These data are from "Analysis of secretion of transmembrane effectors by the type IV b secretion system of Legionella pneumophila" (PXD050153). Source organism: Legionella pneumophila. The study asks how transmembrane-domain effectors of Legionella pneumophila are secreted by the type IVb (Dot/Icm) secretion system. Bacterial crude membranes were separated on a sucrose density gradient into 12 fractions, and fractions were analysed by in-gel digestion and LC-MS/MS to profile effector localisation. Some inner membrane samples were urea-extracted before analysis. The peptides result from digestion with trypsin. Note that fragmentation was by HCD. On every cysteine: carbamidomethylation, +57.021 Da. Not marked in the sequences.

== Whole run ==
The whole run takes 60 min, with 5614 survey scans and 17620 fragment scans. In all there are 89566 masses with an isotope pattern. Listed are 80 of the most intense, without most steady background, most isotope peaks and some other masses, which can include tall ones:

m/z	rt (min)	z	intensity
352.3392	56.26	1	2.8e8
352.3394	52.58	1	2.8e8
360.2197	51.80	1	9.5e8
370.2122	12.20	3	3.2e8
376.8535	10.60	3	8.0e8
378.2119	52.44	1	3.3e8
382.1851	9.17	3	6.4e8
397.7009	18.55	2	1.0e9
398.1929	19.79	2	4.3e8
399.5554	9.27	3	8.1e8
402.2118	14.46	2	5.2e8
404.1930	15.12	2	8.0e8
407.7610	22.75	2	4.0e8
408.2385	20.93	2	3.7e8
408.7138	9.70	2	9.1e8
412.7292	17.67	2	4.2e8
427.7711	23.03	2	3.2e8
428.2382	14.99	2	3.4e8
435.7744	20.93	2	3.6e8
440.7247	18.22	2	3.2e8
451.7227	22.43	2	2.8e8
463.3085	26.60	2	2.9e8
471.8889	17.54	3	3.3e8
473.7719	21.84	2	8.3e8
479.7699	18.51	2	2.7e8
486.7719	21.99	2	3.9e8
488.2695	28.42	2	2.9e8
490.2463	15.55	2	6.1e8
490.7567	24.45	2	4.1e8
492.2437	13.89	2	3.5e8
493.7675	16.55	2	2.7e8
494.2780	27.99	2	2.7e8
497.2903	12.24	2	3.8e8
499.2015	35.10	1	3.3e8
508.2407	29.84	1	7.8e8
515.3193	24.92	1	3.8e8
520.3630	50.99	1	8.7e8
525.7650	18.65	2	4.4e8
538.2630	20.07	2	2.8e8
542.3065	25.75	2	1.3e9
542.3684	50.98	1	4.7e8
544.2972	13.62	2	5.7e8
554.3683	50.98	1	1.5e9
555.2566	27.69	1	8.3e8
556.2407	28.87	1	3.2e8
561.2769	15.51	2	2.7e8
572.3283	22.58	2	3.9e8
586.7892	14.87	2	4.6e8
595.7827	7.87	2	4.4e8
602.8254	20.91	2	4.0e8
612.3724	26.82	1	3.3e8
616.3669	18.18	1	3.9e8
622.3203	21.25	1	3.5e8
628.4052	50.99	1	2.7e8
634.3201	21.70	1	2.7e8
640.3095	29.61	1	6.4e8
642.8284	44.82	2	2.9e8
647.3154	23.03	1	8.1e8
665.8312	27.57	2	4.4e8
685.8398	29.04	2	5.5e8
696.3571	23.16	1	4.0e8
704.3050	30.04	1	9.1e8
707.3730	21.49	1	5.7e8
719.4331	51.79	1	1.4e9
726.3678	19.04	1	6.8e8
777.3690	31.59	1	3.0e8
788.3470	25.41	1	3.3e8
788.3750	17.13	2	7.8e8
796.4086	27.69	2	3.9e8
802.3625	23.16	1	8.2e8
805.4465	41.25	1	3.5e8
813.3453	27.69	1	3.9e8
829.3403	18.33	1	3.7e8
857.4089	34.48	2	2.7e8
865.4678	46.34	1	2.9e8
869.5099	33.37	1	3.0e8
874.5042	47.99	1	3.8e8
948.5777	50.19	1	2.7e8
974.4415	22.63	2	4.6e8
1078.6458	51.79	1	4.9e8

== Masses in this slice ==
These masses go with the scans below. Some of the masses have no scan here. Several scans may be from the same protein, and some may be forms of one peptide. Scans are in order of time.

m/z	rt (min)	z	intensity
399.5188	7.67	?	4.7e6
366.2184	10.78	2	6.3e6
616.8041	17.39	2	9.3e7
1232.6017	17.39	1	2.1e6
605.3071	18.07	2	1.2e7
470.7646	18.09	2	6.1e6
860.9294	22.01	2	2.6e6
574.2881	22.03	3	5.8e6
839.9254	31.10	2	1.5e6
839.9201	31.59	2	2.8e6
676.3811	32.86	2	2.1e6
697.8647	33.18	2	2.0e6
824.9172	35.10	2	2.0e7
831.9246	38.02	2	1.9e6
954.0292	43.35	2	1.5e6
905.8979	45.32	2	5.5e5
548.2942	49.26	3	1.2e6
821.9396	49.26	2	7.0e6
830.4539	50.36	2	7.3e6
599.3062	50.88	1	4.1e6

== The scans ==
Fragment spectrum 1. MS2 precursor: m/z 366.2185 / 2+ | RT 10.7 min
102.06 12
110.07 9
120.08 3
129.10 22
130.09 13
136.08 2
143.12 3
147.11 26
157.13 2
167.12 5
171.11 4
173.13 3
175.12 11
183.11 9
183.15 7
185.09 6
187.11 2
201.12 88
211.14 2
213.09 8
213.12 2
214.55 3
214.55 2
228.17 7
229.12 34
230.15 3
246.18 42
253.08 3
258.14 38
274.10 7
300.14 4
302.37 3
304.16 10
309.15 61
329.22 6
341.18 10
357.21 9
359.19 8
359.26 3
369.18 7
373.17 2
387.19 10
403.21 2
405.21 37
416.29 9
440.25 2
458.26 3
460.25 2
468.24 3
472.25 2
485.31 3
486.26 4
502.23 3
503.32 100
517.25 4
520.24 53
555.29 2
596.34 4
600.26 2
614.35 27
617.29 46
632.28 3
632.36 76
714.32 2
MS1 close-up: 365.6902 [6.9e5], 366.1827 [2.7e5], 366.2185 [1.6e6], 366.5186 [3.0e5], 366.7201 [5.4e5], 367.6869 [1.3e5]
Assigned peaks:
y(1) +K: 147.11
y(2) +V: 246.18
y(3) +I: 359.26
y(4) +G: 416.29
y(5) +S: 503.32
y(6) +E: 632.36
b(2) +VE: 229.12
b(4) +SG: 373.17
b(5) +I: 486.26
y(1)-H2O: 129.10
y(1)-NH3: 130.09
y(2)-H2O: 228.17
y(5)-H2O: 485.31
y(6)-H2O: 614.35
b(5)-H2O: 468.24
a(2): 201.12
a(5): 458.26
parent-H2O 2+: 357.21
internal GI-CO: 143.12
internal GI: 171.11
internal SGI: 258.14
internal ESG: 274.10
internal ESGI: 387.19
immonium E: 102.06
Top hit: VESGIVK [99%]
From: Elongation factor Tu (tuf1, Q5ZYP5)

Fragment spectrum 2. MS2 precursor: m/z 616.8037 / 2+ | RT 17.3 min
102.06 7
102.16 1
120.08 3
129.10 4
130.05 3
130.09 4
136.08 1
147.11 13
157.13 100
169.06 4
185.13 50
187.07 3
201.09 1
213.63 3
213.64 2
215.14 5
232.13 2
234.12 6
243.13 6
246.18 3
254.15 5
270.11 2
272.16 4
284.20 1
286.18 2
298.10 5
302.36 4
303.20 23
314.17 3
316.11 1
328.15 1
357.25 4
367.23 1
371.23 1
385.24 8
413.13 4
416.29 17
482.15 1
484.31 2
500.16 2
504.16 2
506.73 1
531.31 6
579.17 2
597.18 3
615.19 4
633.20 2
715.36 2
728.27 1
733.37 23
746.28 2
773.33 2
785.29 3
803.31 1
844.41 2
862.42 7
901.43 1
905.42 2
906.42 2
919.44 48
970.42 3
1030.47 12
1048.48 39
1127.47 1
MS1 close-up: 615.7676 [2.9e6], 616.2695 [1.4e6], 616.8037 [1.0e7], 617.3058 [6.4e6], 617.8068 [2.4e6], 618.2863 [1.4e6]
Assigned peaks:
y(1) +K: 147.11
y(2) +V: 246.18
y(3) +G: 303.20
y(4) +I: 416.29
y(5) +D: 531.31
y(7) +DS: 733.37
y(8) +E: 862.42
y(9) +G: 919.44
y(10) +E: 1048.48
b(2) +AL: 185.13
b(3) +E: 314.17
y(1)-H2O: 129.10
y(1)-NH3: 130.09
y(7)-H2O: 715.36
y(8)-H2O: 844.41
y(9)-H2O: 901.43
y(10)-H2O: 1030.47
a(2): 157.13
a(3): 286.18
internal EG-H2O: 169.06
internal EG: 187.07
internal LE-CO: 215.14
internal LE: 243.13
internal EGE-H2O: 298.10
internal EGE: 316.11
immonium E: 102.06
Top hit: ALEGEDSDIGVK [99%]
From: Elongation factor Tu (tuf1, Q5ZYP5)

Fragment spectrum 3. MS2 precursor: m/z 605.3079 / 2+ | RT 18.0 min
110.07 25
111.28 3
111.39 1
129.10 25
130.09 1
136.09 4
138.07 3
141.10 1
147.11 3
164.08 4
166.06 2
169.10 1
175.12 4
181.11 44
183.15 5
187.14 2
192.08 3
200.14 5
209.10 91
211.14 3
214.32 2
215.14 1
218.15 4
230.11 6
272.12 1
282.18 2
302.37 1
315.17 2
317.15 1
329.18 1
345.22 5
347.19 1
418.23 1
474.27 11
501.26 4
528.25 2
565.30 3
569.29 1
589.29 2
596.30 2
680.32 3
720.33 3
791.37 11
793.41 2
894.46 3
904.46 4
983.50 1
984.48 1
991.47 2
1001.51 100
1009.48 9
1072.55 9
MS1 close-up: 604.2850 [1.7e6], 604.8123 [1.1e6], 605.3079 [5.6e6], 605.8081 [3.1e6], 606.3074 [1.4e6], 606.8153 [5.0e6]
Assigned peaks:
y(1) +R: 175.12
y(3) +GL: 345.22
y(4) +E: 474.27
y(5) +D: 589.29
y(6) +M: 720.33
y(7) +A: 791.37
y(8) +I: 904.46
y(9) +P: 1001.51
y(9) 2+: 501.26
y(10) +A: 1072.55
b(2) +HA: 209.10
y(9)-H2O: 983.50
y(9)-NH3: 984.48
a(2): 181.11
parent-H2O 2+: 596.30
internal AP-CO: 141.10
internal AP: 169.10
internal PI-CO: 183.15
internal PI: 211.14
internal API: 282.18
internal PIAMD: 528.25
immonium H: 110.07
Top hit: HAPIAMDEGLR [99%]
From: Elongation factor Tu (tuf1, Q5ZYP5)

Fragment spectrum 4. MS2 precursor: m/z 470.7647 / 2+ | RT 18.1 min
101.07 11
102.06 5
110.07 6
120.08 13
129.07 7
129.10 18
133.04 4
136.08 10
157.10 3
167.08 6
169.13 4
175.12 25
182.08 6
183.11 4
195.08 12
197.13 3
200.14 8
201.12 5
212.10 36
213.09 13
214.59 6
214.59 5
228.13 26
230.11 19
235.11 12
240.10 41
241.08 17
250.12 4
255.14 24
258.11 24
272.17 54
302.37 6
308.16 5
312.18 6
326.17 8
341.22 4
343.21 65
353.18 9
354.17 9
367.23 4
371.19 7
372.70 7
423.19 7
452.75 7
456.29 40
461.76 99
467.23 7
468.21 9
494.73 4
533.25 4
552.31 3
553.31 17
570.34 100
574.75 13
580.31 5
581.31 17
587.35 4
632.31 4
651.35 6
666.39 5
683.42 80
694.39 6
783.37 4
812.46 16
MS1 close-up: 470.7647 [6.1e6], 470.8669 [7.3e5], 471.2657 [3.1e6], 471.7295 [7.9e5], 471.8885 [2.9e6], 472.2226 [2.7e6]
Assigned peaks:
y(1) +R: 175.12
y(2) +P: 272.17
y(3) +A: 343.21
y(4) +L: 456.29
y(5) +N: 570.34
y(6) +I: 683.42
y(7) +E: 812.46
b(2) +QE: 258.11
b(3) +I: 371.19
y(2)-NH3: 255.14
y(5)-NH3: 553.31
y(6)-NH3: 666.39
b(2)-H2O: 240.10
b(2)-NH3: 241.08
b(3)-H2O: 353.18
b(3)-NH3: 354.17
b(4)-H2O: 467.23
b(4)-NH3: 468.21
b(5)-H2O: 580.31
b(6)-H2O: 651.35
a(1): 101.07
a(2): 230.11
parent-H2O 2+: 461.76
internal IN-CO: 200.14
internal IN: 228.13
internal INL: 341.22
immonium E: 102.06
Top hit: QEINLAPR [99%]
From: Dot/Icm T4SS effector LegP (legP, A0AAN5Q1V0)

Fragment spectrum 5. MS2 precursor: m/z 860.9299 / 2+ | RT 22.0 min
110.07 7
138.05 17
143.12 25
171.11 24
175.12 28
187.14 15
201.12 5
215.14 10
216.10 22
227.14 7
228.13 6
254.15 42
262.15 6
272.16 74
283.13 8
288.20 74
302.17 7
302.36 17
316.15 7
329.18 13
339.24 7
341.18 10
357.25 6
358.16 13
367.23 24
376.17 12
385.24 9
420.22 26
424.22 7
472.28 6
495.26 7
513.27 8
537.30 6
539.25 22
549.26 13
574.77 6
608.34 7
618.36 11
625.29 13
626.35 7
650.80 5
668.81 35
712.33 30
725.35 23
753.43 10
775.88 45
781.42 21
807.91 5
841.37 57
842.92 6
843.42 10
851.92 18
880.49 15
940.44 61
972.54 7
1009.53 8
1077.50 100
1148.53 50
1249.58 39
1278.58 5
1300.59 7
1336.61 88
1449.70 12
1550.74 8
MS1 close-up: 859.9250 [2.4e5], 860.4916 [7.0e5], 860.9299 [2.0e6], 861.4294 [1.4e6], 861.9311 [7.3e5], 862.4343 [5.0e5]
Assigned peaks:
y(1) +R: 175.12
y(2) +S: 262.15
y(4) +SA: 420.22
y(5) +E: 549.26
y(6) +Y: 712.33
y(7) +E: 841.37
y(8) +V: 940.44
y(9) +H: 1077.50
y(9) 2+: 539.25
y(10) +A: 1148.53
y(10) 2+: 574.77
y(11) +T: 1249.58
y(11) 2+: 625.29
y(12) +S: 1336.61
y(12) 2+: 668.81
y(13) +I: 1449.70
y(13) 2+: 725.35
y(14) +T: 1550.74
y(14) 2+: 775.88
b(2) +GI: 171.11
b(3) +T: 272.16
b(4) +I: 385.24
b(5) +S: 472.28
b(8) +TAH: 781.42
b(9) +V: 880.49
b(10) +E: 1009.53
b(3)-H2O: 254.15
b(4)-H2O: 367.23
b(7)-H2O: 626.35
a(2): 143.12
a(4): 357.25
a(8): 753.43
parent-H2O 2+: 851.92
internal IT-CO: 187.14
internal IS: 201.12
internal IT: 215.14
internal TIS: 302.17
immonium H: 110.07
Top hit: GITISTAHVEYESASR [99%]
From: Elongation factor Tu (tuf1, Q5ZYP5)

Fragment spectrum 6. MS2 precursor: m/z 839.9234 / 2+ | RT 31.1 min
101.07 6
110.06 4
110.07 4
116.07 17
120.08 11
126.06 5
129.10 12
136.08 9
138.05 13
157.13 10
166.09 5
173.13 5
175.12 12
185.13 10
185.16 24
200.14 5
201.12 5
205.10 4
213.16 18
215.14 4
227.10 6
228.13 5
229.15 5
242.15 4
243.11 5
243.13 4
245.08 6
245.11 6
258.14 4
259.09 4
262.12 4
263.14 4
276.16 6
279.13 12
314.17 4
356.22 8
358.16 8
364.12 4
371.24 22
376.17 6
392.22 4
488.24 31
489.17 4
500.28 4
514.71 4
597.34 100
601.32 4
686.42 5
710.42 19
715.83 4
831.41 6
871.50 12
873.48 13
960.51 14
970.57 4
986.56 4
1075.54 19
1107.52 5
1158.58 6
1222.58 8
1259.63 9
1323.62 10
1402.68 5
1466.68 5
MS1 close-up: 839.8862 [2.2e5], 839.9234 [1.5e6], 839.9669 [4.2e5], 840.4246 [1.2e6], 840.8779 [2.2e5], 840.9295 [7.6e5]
Assigned peaks:
y(1) +R: 175.12
y(3) +PV: 371.24
y(4) +E: 500.28
y(5) +P: 597.34
y(6) +I: 710.42
y(7) +Y: 873.48
y(8) +S: 960.51
y(9) +D: 1075.54
y(10) +M(ox): 1222.58
y(11) +T: 1323.62
y(12) +E(me): 1466.68
b(2) +LV: 213.16
b(3) +E(me): 356.22
y(10)-CH4SO: 1158.58
y(11)-CH4SO: 1259.63
y(12)-CH4SO: 1402.68
a(2): 185.16
parent-NH3 2+: 831.41
internal VE(me)-CO: 215.14
internal PE: 227.10
internal VE(me): 243.13
internal E(me)T: 245.11
internal TM(ox)D: 364.12
immonium Y: 136.08
Top hit: LVE(me)TM(ox)DSYIPEPVR [90%]
From: Elongation factor Tu (tuf1, Q5ZYP5)

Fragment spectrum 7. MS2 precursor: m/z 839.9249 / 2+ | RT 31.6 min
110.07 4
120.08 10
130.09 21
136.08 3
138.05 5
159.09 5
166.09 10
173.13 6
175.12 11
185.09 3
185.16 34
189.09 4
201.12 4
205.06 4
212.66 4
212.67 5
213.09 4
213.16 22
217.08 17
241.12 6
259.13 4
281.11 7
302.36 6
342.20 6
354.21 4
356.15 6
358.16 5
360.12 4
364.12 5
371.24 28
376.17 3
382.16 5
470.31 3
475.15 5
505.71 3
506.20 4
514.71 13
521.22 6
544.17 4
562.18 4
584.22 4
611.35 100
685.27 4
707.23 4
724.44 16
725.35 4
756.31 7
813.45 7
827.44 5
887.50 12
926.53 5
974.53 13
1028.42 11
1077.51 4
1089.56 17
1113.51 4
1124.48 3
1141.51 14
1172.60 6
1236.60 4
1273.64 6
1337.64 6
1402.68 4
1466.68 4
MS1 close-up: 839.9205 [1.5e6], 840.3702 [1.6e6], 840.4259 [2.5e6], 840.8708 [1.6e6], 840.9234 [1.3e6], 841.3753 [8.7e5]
Same precursor as scan 6. A modification may sit on another residue here, which would move the fragments between the two sites. Shared peaks include that scan's b(2), y(1), y(3) and y(12).
Assigned peaks:
y(1) +R: 175.12
y(3) +PV: 371.24
y(5) +PE(me): 611.35
y(6) +I: 724.44
y(7) +Y: 887.50
y(8) +S: 974.53
y(9) +D: 1089.56
y(10) +M(ox): 1236.60
y(11) +T: 1337.64
y(12) +E: 1466.68
b(2) +LV: 213.16
b(3) +E: 342.20
y(3)-NH3: 354.21
y(10)-CH4SO: 1172.60
y(11)-CH4SO: 1273.64
y(12)-CH4SO: 1402.68
a(2): 185.16
internal PE(me): 241.12
internal TM(ox)D: 364.12
immonium Y: 136.08
Top hit: LVETM(ox)DSYIPE(me)PVR [90%]
From: Elongation factor Tu (tuf1, Q5ZYP5)

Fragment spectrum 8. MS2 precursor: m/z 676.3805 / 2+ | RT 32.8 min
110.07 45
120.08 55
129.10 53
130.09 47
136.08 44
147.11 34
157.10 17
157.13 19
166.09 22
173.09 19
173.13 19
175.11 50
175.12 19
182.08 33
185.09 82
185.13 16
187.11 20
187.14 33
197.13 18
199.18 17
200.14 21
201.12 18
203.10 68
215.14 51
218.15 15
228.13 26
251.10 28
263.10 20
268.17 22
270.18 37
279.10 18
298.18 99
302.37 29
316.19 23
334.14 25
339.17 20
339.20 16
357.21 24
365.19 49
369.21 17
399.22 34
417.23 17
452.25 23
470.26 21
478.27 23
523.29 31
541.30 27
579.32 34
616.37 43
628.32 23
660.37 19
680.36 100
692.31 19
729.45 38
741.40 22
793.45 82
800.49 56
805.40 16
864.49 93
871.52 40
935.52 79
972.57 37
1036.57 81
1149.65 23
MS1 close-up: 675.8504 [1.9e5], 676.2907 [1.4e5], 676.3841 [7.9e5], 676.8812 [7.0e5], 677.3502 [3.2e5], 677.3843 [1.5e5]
Assigned peaks:
y(1) +K: 147.11
y(2) +A: 218.15
y(3) +M(ox): 365.19
y(4) +I: 478.27
y(5) +T: 579.32
y(6) +T: 680.36
y(7) +I: 793.45
y(8) +A: 864.49
y(9) +A: 935.52
y(10) +T: 1036.57
y(11) +L: 1149.65
b(2) +TT: 203.10
b(3) +L: 316.19
b(4) +T: 417.23
y(1)-H2O: 129.10
y(1)-NH3: 130.09
y(2)-H2O: 200.14
y(2)-NH3: 201.12
y(6)-CH4SO: 616.37
y(7)-CH4SO: 729.45
y(8)-CH4SO: 800.49
y(9)-CH4SO: 871.52
y(10)-CH4SO: 972.57
b(2)-H2O: 185.09
b(3)-H2O: 298.18
b(4)-H2O: 399.22
b(5)-H2O: 470.26
b(6)-H2O: 541.30
a(2): 175.11
internal AI-CO: 157.13
internal TA: 173.09
internal AI: 185.13
internal TL-CO: 187.14
internal TL-H2O: 197.13
internal TL: 215.14
internal LTAA: 357.21
Top hit: TTLTAAITTIM(ox)AK [99%]
From: Elongation factor Tu (tuf1, Q5ZYP5)

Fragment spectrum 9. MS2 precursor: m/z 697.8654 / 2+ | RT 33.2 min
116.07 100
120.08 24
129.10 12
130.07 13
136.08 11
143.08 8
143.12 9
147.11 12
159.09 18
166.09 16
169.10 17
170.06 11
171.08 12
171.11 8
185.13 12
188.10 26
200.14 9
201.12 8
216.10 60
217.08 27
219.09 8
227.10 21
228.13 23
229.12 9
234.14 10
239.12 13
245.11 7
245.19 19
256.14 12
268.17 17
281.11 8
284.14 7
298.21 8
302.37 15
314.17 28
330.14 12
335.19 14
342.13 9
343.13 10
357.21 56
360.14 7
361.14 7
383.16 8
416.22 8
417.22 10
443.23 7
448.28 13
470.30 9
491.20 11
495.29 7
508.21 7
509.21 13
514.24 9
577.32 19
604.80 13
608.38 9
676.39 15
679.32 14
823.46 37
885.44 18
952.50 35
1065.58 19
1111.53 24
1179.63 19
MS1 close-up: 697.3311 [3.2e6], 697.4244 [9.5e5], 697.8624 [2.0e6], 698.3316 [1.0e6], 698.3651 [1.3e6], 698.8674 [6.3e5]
Assigned peaks:
y(1) +K: 147.11
y(2) +S: 234.14
y(3) +T: 335.19
y(4) +L: 448.28
y(5) +E: 577.32
y(6) +V: 676.39
y(7) +F: 823.46
y(8) +E: 952.50
y(9) +L: 1065.58
y(10) +N: 1179.63
b(2) +NT: 216.10
b(3) +N: 330.14
b(4) +L: 443.23
y(1)-H2O: 129.10
a(2): 188.10
immonium F: 120.08
Top hit: NTNLEFVELTSK [99%]
From: Dot/Icm T4SS effector LegP (legP, A0AAN5Q1V0)

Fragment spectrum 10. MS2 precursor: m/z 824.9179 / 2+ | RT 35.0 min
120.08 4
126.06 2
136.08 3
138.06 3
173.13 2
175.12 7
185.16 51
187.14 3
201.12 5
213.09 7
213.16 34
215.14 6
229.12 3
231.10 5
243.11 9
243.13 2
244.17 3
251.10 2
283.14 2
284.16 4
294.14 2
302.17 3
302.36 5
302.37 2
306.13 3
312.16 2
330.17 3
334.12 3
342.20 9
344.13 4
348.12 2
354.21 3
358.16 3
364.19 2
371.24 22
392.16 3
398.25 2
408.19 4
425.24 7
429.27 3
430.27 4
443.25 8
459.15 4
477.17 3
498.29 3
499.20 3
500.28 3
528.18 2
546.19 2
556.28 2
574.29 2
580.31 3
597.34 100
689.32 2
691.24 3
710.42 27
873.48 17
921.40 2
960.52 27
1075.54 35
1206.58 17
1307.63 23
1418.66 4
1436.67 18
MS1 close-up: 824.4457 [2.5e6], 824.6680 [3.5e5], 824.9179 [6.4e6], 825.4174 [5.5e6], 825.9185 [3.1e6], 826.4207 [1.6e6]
Compared with scan 6, the neutral mass is about 30.01 Da lighter. Shared peaks include scan 6's y(1), y(3), y(4), y(5), y(6), y(7), y(8) and y(9). Moved by the same mass: that scan's y(12) to 1436.67.
Assigned peaks:
y(1) +R: 175.12
y(3) +PV: 371.24
y(4) +E: 500.28
y(5) +P: 597.34
y(6) +I: 710.42
y(7) +Y: 873.48
y(8) +S: 960.52
y(9) +D: 1075.54
y(10) +M: 1206.58
y(11) +T: 1307.63
y(12) +E: 1436.67
b(2) +LV: 213.16
b(3) +E: 342.20
b(4) +T: 443.25
b(5) +M: 574.29
b(6) +D: 689.32
y(3)-NH3: 354.21
y(5)-NH3: 580.31
y(12)-H2O: 1418.66
b(4)-H2O: 425.24
b(5)-H2O: 556.28
b(8)-H2O: 921.40
a(2): 185.16
internal VE-CO: 201.12
internal ET-H2O: 213.09
internal VE: 229.12
internal ET: 231.10
internal SY: 251.10
internal VET-H2O: 312.16
internal VET: 330.17
internal TMD: 348.12
internal SYI: 364.19
internal ETMD: 477.17
immonium Y: 136.08
Top hit: LVETMDSYIPEPVR [99%]
From: Elongation factor Tu (tuf1, Q5ZYP5)

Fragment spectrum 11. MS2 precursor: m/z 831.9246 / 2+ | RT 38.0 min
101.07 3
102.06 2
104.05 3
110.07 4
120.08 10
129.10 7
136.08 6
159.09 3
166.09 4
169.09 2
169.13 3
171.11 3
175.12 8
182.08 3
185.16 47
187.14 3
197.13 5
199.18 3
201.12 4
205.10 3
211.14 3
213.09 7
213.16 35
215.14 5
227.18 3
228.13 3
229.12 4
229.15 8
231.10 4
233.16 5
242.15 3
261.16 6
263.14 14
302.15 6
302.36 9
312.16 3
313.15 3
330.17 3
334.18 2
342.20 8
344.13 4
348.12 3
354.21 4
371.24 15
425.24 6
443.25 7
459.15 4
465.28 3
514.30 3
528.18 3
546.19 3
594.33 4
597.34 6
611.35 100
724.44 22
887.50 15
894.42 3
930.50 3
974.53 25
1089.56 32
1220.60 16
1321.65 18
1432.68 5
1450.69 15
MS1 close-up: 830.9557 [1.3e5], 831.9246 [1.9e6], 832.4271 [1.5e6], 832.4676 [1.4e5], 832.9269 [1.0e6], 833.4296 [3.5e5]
Compared with scan 10, the neutral mass is about 14.01 Da heavier. The peaks in common include that scan's b(2), b(3), b(4), y(1) and y(3). Shifted by that mass: scan 10's y(4) to 514.30, y(5) to 611.35, y(6) to 724.44, y(7) to 887.50, y(8) to 974.53.
Assigned peaks:
y(1) +R: 175.12
y(3) +PV: 371.24
y(4) +E(me): 514.30
y(5) +P: 611.35
y(6) +I: 724.44
y(7) +Y: 887.50
y(8) +S: 974.53
y(9) +D: 1089.56
y(10) +M: 1220.60
y(11) +T: 1321.65
y(12) +E: 1450.69
b(2) +LV: 213.16
b(3) +E: 342.20
b(4) +T: 443.25
y(3)-NH3: 354.21
y(5)-NH3: 594.33
y(12)-H2O: 1432.68
b(4)-H2O: 425.24
a(2): 185.16
internal PV-CO: 169.13
internal PV: 197.13
internal VE-CO: 201.12
internal IP: 211.14
internal ET-H2O: 213.09
internal VE: 229.12
internal ET: 231.10
internal VET-H2O: 312.16
internal VET: 330.17
internal TMD: 348.12
immonium E: 102.06
immonium M: 104.05
immonium Y: 136.08
Top hit: LVETMDSYIPE(me)PVR [90%]
From: Elongation factor Tu (tuf1, Q5ZYP5)

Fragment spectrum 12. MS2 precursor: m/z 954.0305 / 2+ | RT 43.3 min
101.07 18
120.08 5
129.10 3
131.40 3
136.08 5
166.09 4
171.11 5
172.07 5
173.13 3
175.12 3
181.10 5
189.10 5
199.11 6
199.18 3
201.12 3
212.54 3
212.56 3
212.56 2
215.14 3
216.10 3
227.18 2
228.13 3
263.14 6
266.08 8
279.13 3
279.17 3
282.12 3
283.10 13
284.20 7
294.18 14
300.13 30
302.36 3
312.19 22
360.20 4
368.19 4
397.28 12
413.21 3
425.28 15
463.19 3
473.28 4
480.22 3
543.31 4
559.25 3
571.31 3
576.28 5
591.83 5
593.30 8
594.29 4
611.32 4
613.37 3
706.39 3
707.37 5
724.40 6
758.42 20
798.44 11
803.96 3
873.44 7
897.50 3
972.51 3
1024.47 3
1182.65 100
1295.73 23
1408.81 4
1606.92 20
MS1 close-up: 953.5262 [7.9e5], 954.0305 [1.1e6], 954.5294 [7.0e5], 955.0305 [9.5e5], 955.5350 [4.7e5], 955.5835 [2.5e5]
Assigned peaks:
y(1) +R: 175.12
y(3) +GQ: 360.20
y(4) +I: 473.28
y(7) +GVE: 758.42
y(8) +D: 873.44
y(9) +V: 972.51
y(11) +PL: 1182.65
y(11) 2+: 591.83
y(12) +I: 1295.73
y(13) +I: 1408.81
y(15) +PT: 1606.92
y(15) 2+: 803.96
b(2) +NG: 172.07
b(3) +Q: 300.13
b(6) +PTI: 611.32
b(7) +I: 724.40
b(3)-H2O: 282.12
b(3)-NH3: 283.10
b(5)-H2O: 480.22
b(6)-H2O: 593.30
b(6)-NH3: 594.29
b(7)-H2O: 706.39
b(7)-NH3: 707.37
internal IG: 171.11
internal PT-H2O: 181.10
internal PT: 199.11
internal II-CO: 199.18
internal TI: 215.14
internal II: 227.18
internal PTI-H2O: 294.18
internal PTI: 312.19
internal PTII: 425.28
immonium Q: 101.07
Top hit: NGQPTIIPLVDGVEIGQR with an M+1 precursor [99%]
From: Dot/Icm T4SS effector LegP (legP, A0AAN5Q1V0)

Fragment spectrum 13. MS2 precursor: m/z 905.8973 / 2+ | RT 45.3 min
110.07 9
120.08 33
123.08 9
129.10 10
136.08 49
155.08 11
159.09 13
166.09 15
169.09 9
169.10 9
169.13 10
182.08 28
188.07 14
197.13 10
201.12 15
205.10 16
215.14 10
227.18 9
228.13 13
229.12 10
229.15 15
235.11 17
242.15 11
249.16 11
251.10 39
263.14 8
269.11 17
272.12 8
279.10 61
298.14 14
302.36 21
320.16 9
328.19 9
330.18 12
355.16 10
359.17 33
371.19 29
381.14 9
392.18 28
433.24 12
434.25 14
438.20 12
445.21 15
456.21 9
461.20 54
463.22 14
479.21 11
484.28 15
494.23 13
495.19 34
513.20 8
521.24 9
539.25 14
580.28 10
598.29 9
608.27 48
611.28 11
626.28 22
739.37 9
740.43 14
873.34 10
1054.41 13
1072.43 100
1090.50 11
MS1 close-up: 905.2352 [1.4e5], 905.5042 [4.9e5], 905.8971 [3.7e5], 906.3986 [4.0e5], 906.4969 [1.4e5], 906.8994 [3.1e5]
Assigned peaks:
y(1) +Y: 182.08
y(2) +S: 269.11
y(10): 1072.43
b(2) +DY: 279.10
b(3) +I: 392.18
b(4) +S: 479.21
b(5) +F: 626.28
b(6) +I: 739.37
y(10)-H2O: 1054.41
b(4)-H2O: 461.20
b(5)-H2O: 608.27
a(2): 251.10
a(5): 598.29
internal PA: 169.10
internal IS: 201.12
internal SF: 235.11
internal PAE: 298.14
internal PAEG: 355.16
internal PAEGT: 456.21
immonium F: 120.08
immonium Y: 136.08
Top hit: DYISFIPAEGTTCSSY [90%]
From: Dot/Icm T4SS effector LegP (legP, A0AAN5Q1V0)

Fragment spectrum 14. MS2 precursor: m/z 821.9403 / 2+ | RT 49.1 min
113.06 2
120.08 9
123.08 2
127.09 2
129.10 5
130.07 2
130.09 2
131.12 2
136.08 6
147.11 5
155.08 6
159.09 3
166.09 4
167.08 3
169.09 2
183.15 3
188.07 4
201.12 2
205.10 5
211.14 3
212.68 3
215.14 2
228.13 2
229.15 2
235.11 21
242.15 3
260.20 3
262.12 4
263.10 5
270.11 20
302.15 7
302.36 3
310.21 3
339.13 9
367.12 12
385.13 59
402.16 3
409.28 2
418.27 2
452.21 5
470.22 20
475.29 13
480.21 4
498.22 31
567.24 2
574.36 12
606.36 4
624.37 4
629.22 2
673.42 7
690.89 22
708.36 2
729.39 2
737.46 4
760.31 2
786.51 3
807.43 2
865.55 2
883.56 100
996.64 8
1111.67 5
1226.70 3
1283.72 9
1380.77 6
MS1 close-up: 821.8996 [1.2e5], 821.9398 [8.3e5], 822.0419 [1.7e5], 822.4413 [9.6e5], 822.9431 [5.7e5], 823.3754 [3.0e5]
Assigned peaks:
y(1) +K: 147.11
y(2) +L: 260.20
y(4) +SA: 418.27
y(5) +G: 475.29
y(6) +V: 574.36
y(7) +V: 673.42
y(8) +I: 786.51
y(9) +P: 883.56
y(10) +I: 996.64
y(11) +D: 1111.67
y(12) +D: 1226.70
y(13) +G: 1283.72
y(14) +P: 1380.77
y(14) 2+: 690.89
b(2) +DF: 263.10
b(7): 760.31
y(1)-H2O: 129.10
y(1)-NH3: 130.09
y(9)-H2O: 865.55
b(6)-H2O: 629.22
a(2): 235.11
internal PG-CO: 127.09
internal PG: 155.08
internal IP-CO: 183.15
internal IP: 211.14
internal PGD: 270.11
internal FPG: 302.15
internal PIV: 310.21
internal PGDD: 385.13
internal PIVV: 409.28
internal PGDDI: 498.22
immonium F: 120.08
Top hit: DFPGDDIPIVVGSALK [99%]
From: Elongation factor Tu (tuf1, Q5ZYP5)

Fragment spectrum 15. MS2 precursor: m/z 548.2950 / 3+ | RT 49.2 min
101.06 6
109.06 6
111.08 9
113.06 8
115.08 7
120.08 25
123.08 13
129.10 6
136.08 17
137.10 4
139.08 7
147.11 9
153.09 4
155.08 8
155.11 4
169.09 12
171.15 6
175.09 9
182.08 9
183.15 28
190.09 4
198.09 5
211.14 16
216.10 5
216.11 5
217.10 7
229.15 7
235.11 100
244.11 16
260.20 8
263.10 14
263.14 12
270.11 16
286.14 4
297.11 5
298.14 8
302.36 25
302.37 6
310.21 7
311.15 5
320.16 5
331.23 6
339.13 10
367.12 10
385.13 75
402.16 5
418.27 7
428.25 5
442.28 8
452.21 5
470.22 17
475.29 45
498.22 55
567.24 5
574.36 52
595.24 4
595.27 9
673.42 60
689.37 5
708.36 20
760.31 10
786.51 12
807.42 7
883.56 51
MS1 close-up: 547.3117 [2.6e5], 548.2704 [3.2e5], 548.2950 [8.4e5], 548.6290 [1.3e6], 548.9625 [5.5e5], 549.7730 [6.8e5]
The same neutral mass as scan 14, in a different charge state and at about the same time. The peaks in common include that scan's y(1), y(2), y(4), y(5), y(6), y(7), y(8) and y(9).
Assigned peaks:
y(1) +K: 147.11
y(2) +L: 260.20
y(3) +A: 331.23
y(4) +S: 418.27
y(5) +G: 475.29
y(6) +V: 574.36
y(7) +V: 673.42
y(8) +I: 786.51
y(9) +P: 883.56
y(9) 2+: 442.28
b(2) +DF: 263.10
b(7): 760.31
y(1)-H2O: 129.10
a(2): 235.11
internal PG: 155.08
internal IP-CO: 183.15
internal GSA-H2O: 198.09
internal IP: 211.14
internal GSA: 216.10
internal PGD: 270.11
internal PIV: 310.21
internal PGDD: 385.13
internal PGDDI: 498.22
internal PGDDIP: 595.27
immonium F: 120.08
Top hit: DFPGDDIPIVVGSALK [99%]
From: Elongation factor Tu (tuf1, Q5ZYP5)

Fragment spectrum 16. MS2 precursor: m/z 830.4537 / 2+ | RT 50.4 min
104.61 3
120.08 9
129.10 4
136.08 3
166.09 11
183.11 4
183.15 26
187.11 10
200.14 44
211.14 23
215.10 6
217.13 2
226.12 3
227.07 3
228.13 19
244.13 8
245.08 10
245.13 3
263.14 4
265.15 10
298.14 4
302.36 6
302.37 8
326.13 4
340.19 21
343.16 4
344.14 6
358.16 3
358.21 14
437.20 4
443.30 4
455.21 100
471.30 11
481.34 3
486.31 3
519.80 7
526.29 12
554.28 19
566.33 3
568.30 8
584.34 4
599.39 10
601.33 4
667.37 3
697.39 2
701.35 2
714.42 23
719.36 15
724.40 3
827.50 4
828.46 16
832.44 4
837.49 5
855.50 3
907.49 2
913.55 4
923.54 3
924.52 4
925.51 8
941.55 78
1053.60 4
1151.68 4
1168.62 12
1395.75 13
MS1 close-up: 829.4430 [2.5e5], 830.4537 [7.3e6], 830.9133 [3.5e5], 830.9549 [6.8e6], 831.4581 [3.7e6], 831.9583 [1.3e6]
Assigned peaks:
y(1) +F: 166.09
y(2) +V: 265.15
y(6): 719.36
y(7) +L: 832.44
b(2) +NI: 228.13
b(3) +D: 343.16
b(7): 828.46
b(8) +L: 941.55
b(9) 2+ +P: 519.80
b(10) +I: 1151.68
b(12) +ED: 1395.75
y(6)-H2O: 701.35
b(3)-NH3: 326.13
b(8)-H2O: 923.54
b(8)-NH3: 924.52
a(2): 200.14
a(8): 913.55
internal PIE: 340.19
internal EDV: 344.14
internal IED: 358.16
internal PFL: 358.21
internal PIED: 455.21
internal PFLL: 471.30
internal KPFL: 486.31
internal PIEDV: 554.28
immonium F: 120.08
Top hit: NIDKPFLLPIEDVF [99%]
From: Elongation factor Tu (tuf1, Q5ZYP5)

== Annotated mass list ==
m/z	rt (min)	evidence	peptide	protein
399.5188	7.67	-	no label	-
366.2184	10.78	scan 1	VESGIVK	tuf1
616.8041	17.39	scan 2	ALEGEDSDIGVK	tuf1
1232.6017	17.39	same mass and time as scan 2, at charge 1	ALEGEDSDIGVK	tuf1
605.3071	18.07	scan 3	HAPIAMDEGLR	tuf1
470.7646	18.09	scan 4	QEINLAPR	legP
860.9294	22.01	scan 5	GITISTAHVEYESASR	tuf1
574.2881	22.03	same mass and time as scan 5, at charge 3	GITISTAHVEYESASR	tuf1
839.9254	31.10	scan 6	LVE(me)TM(ox)DSYIPEPVR	tuf1
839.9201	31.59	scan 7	LVETM(ox)DSYIPE(me)PVR	tuf1
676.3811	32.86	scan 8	TTLTAAITTIM(ox)AK	tuf1
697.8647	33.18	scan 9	NTNLEFVELTSK	legP
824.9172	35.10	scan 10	LVETMDSYIPEPVR	tuf1
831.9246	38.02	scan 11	LVETMDSYIPE(me)PVR	tuf1
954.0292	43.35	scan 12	NGQPTIIPLVDGVEIGQR with an M+1 precursor	legP
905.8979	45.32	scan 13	DYISFIPAEGTTCSSY	legP
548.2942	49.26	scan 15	DFPGDDIPIVVGSALK	tuf1
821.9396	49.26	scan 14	DFPGDDIPIVVGSALK	tuf1
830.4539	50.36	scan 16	NIDKPFLLPIEDVF	tuf1
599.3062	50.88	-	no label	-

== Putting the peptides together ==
- Scans 1, 2, 3, 5, 6, 7, 8, 10, 11, 14, 15 and 16: 8 peptides of Elongation factor Tu (tuf1, Q5ZYP5). These scans cover residues 26-38, 60-75, 162-189, 194-221, 234-240 and 366-376 of its 396 residues.
- Scans 4, 9, 12 and 13: 4 peptides of Dot/Icm T4SS effector LegP (legP, A0AAN5Q1V0). These scans cover residues 110-121, 128-143, 151-158 and 231-248 of its 266 residues.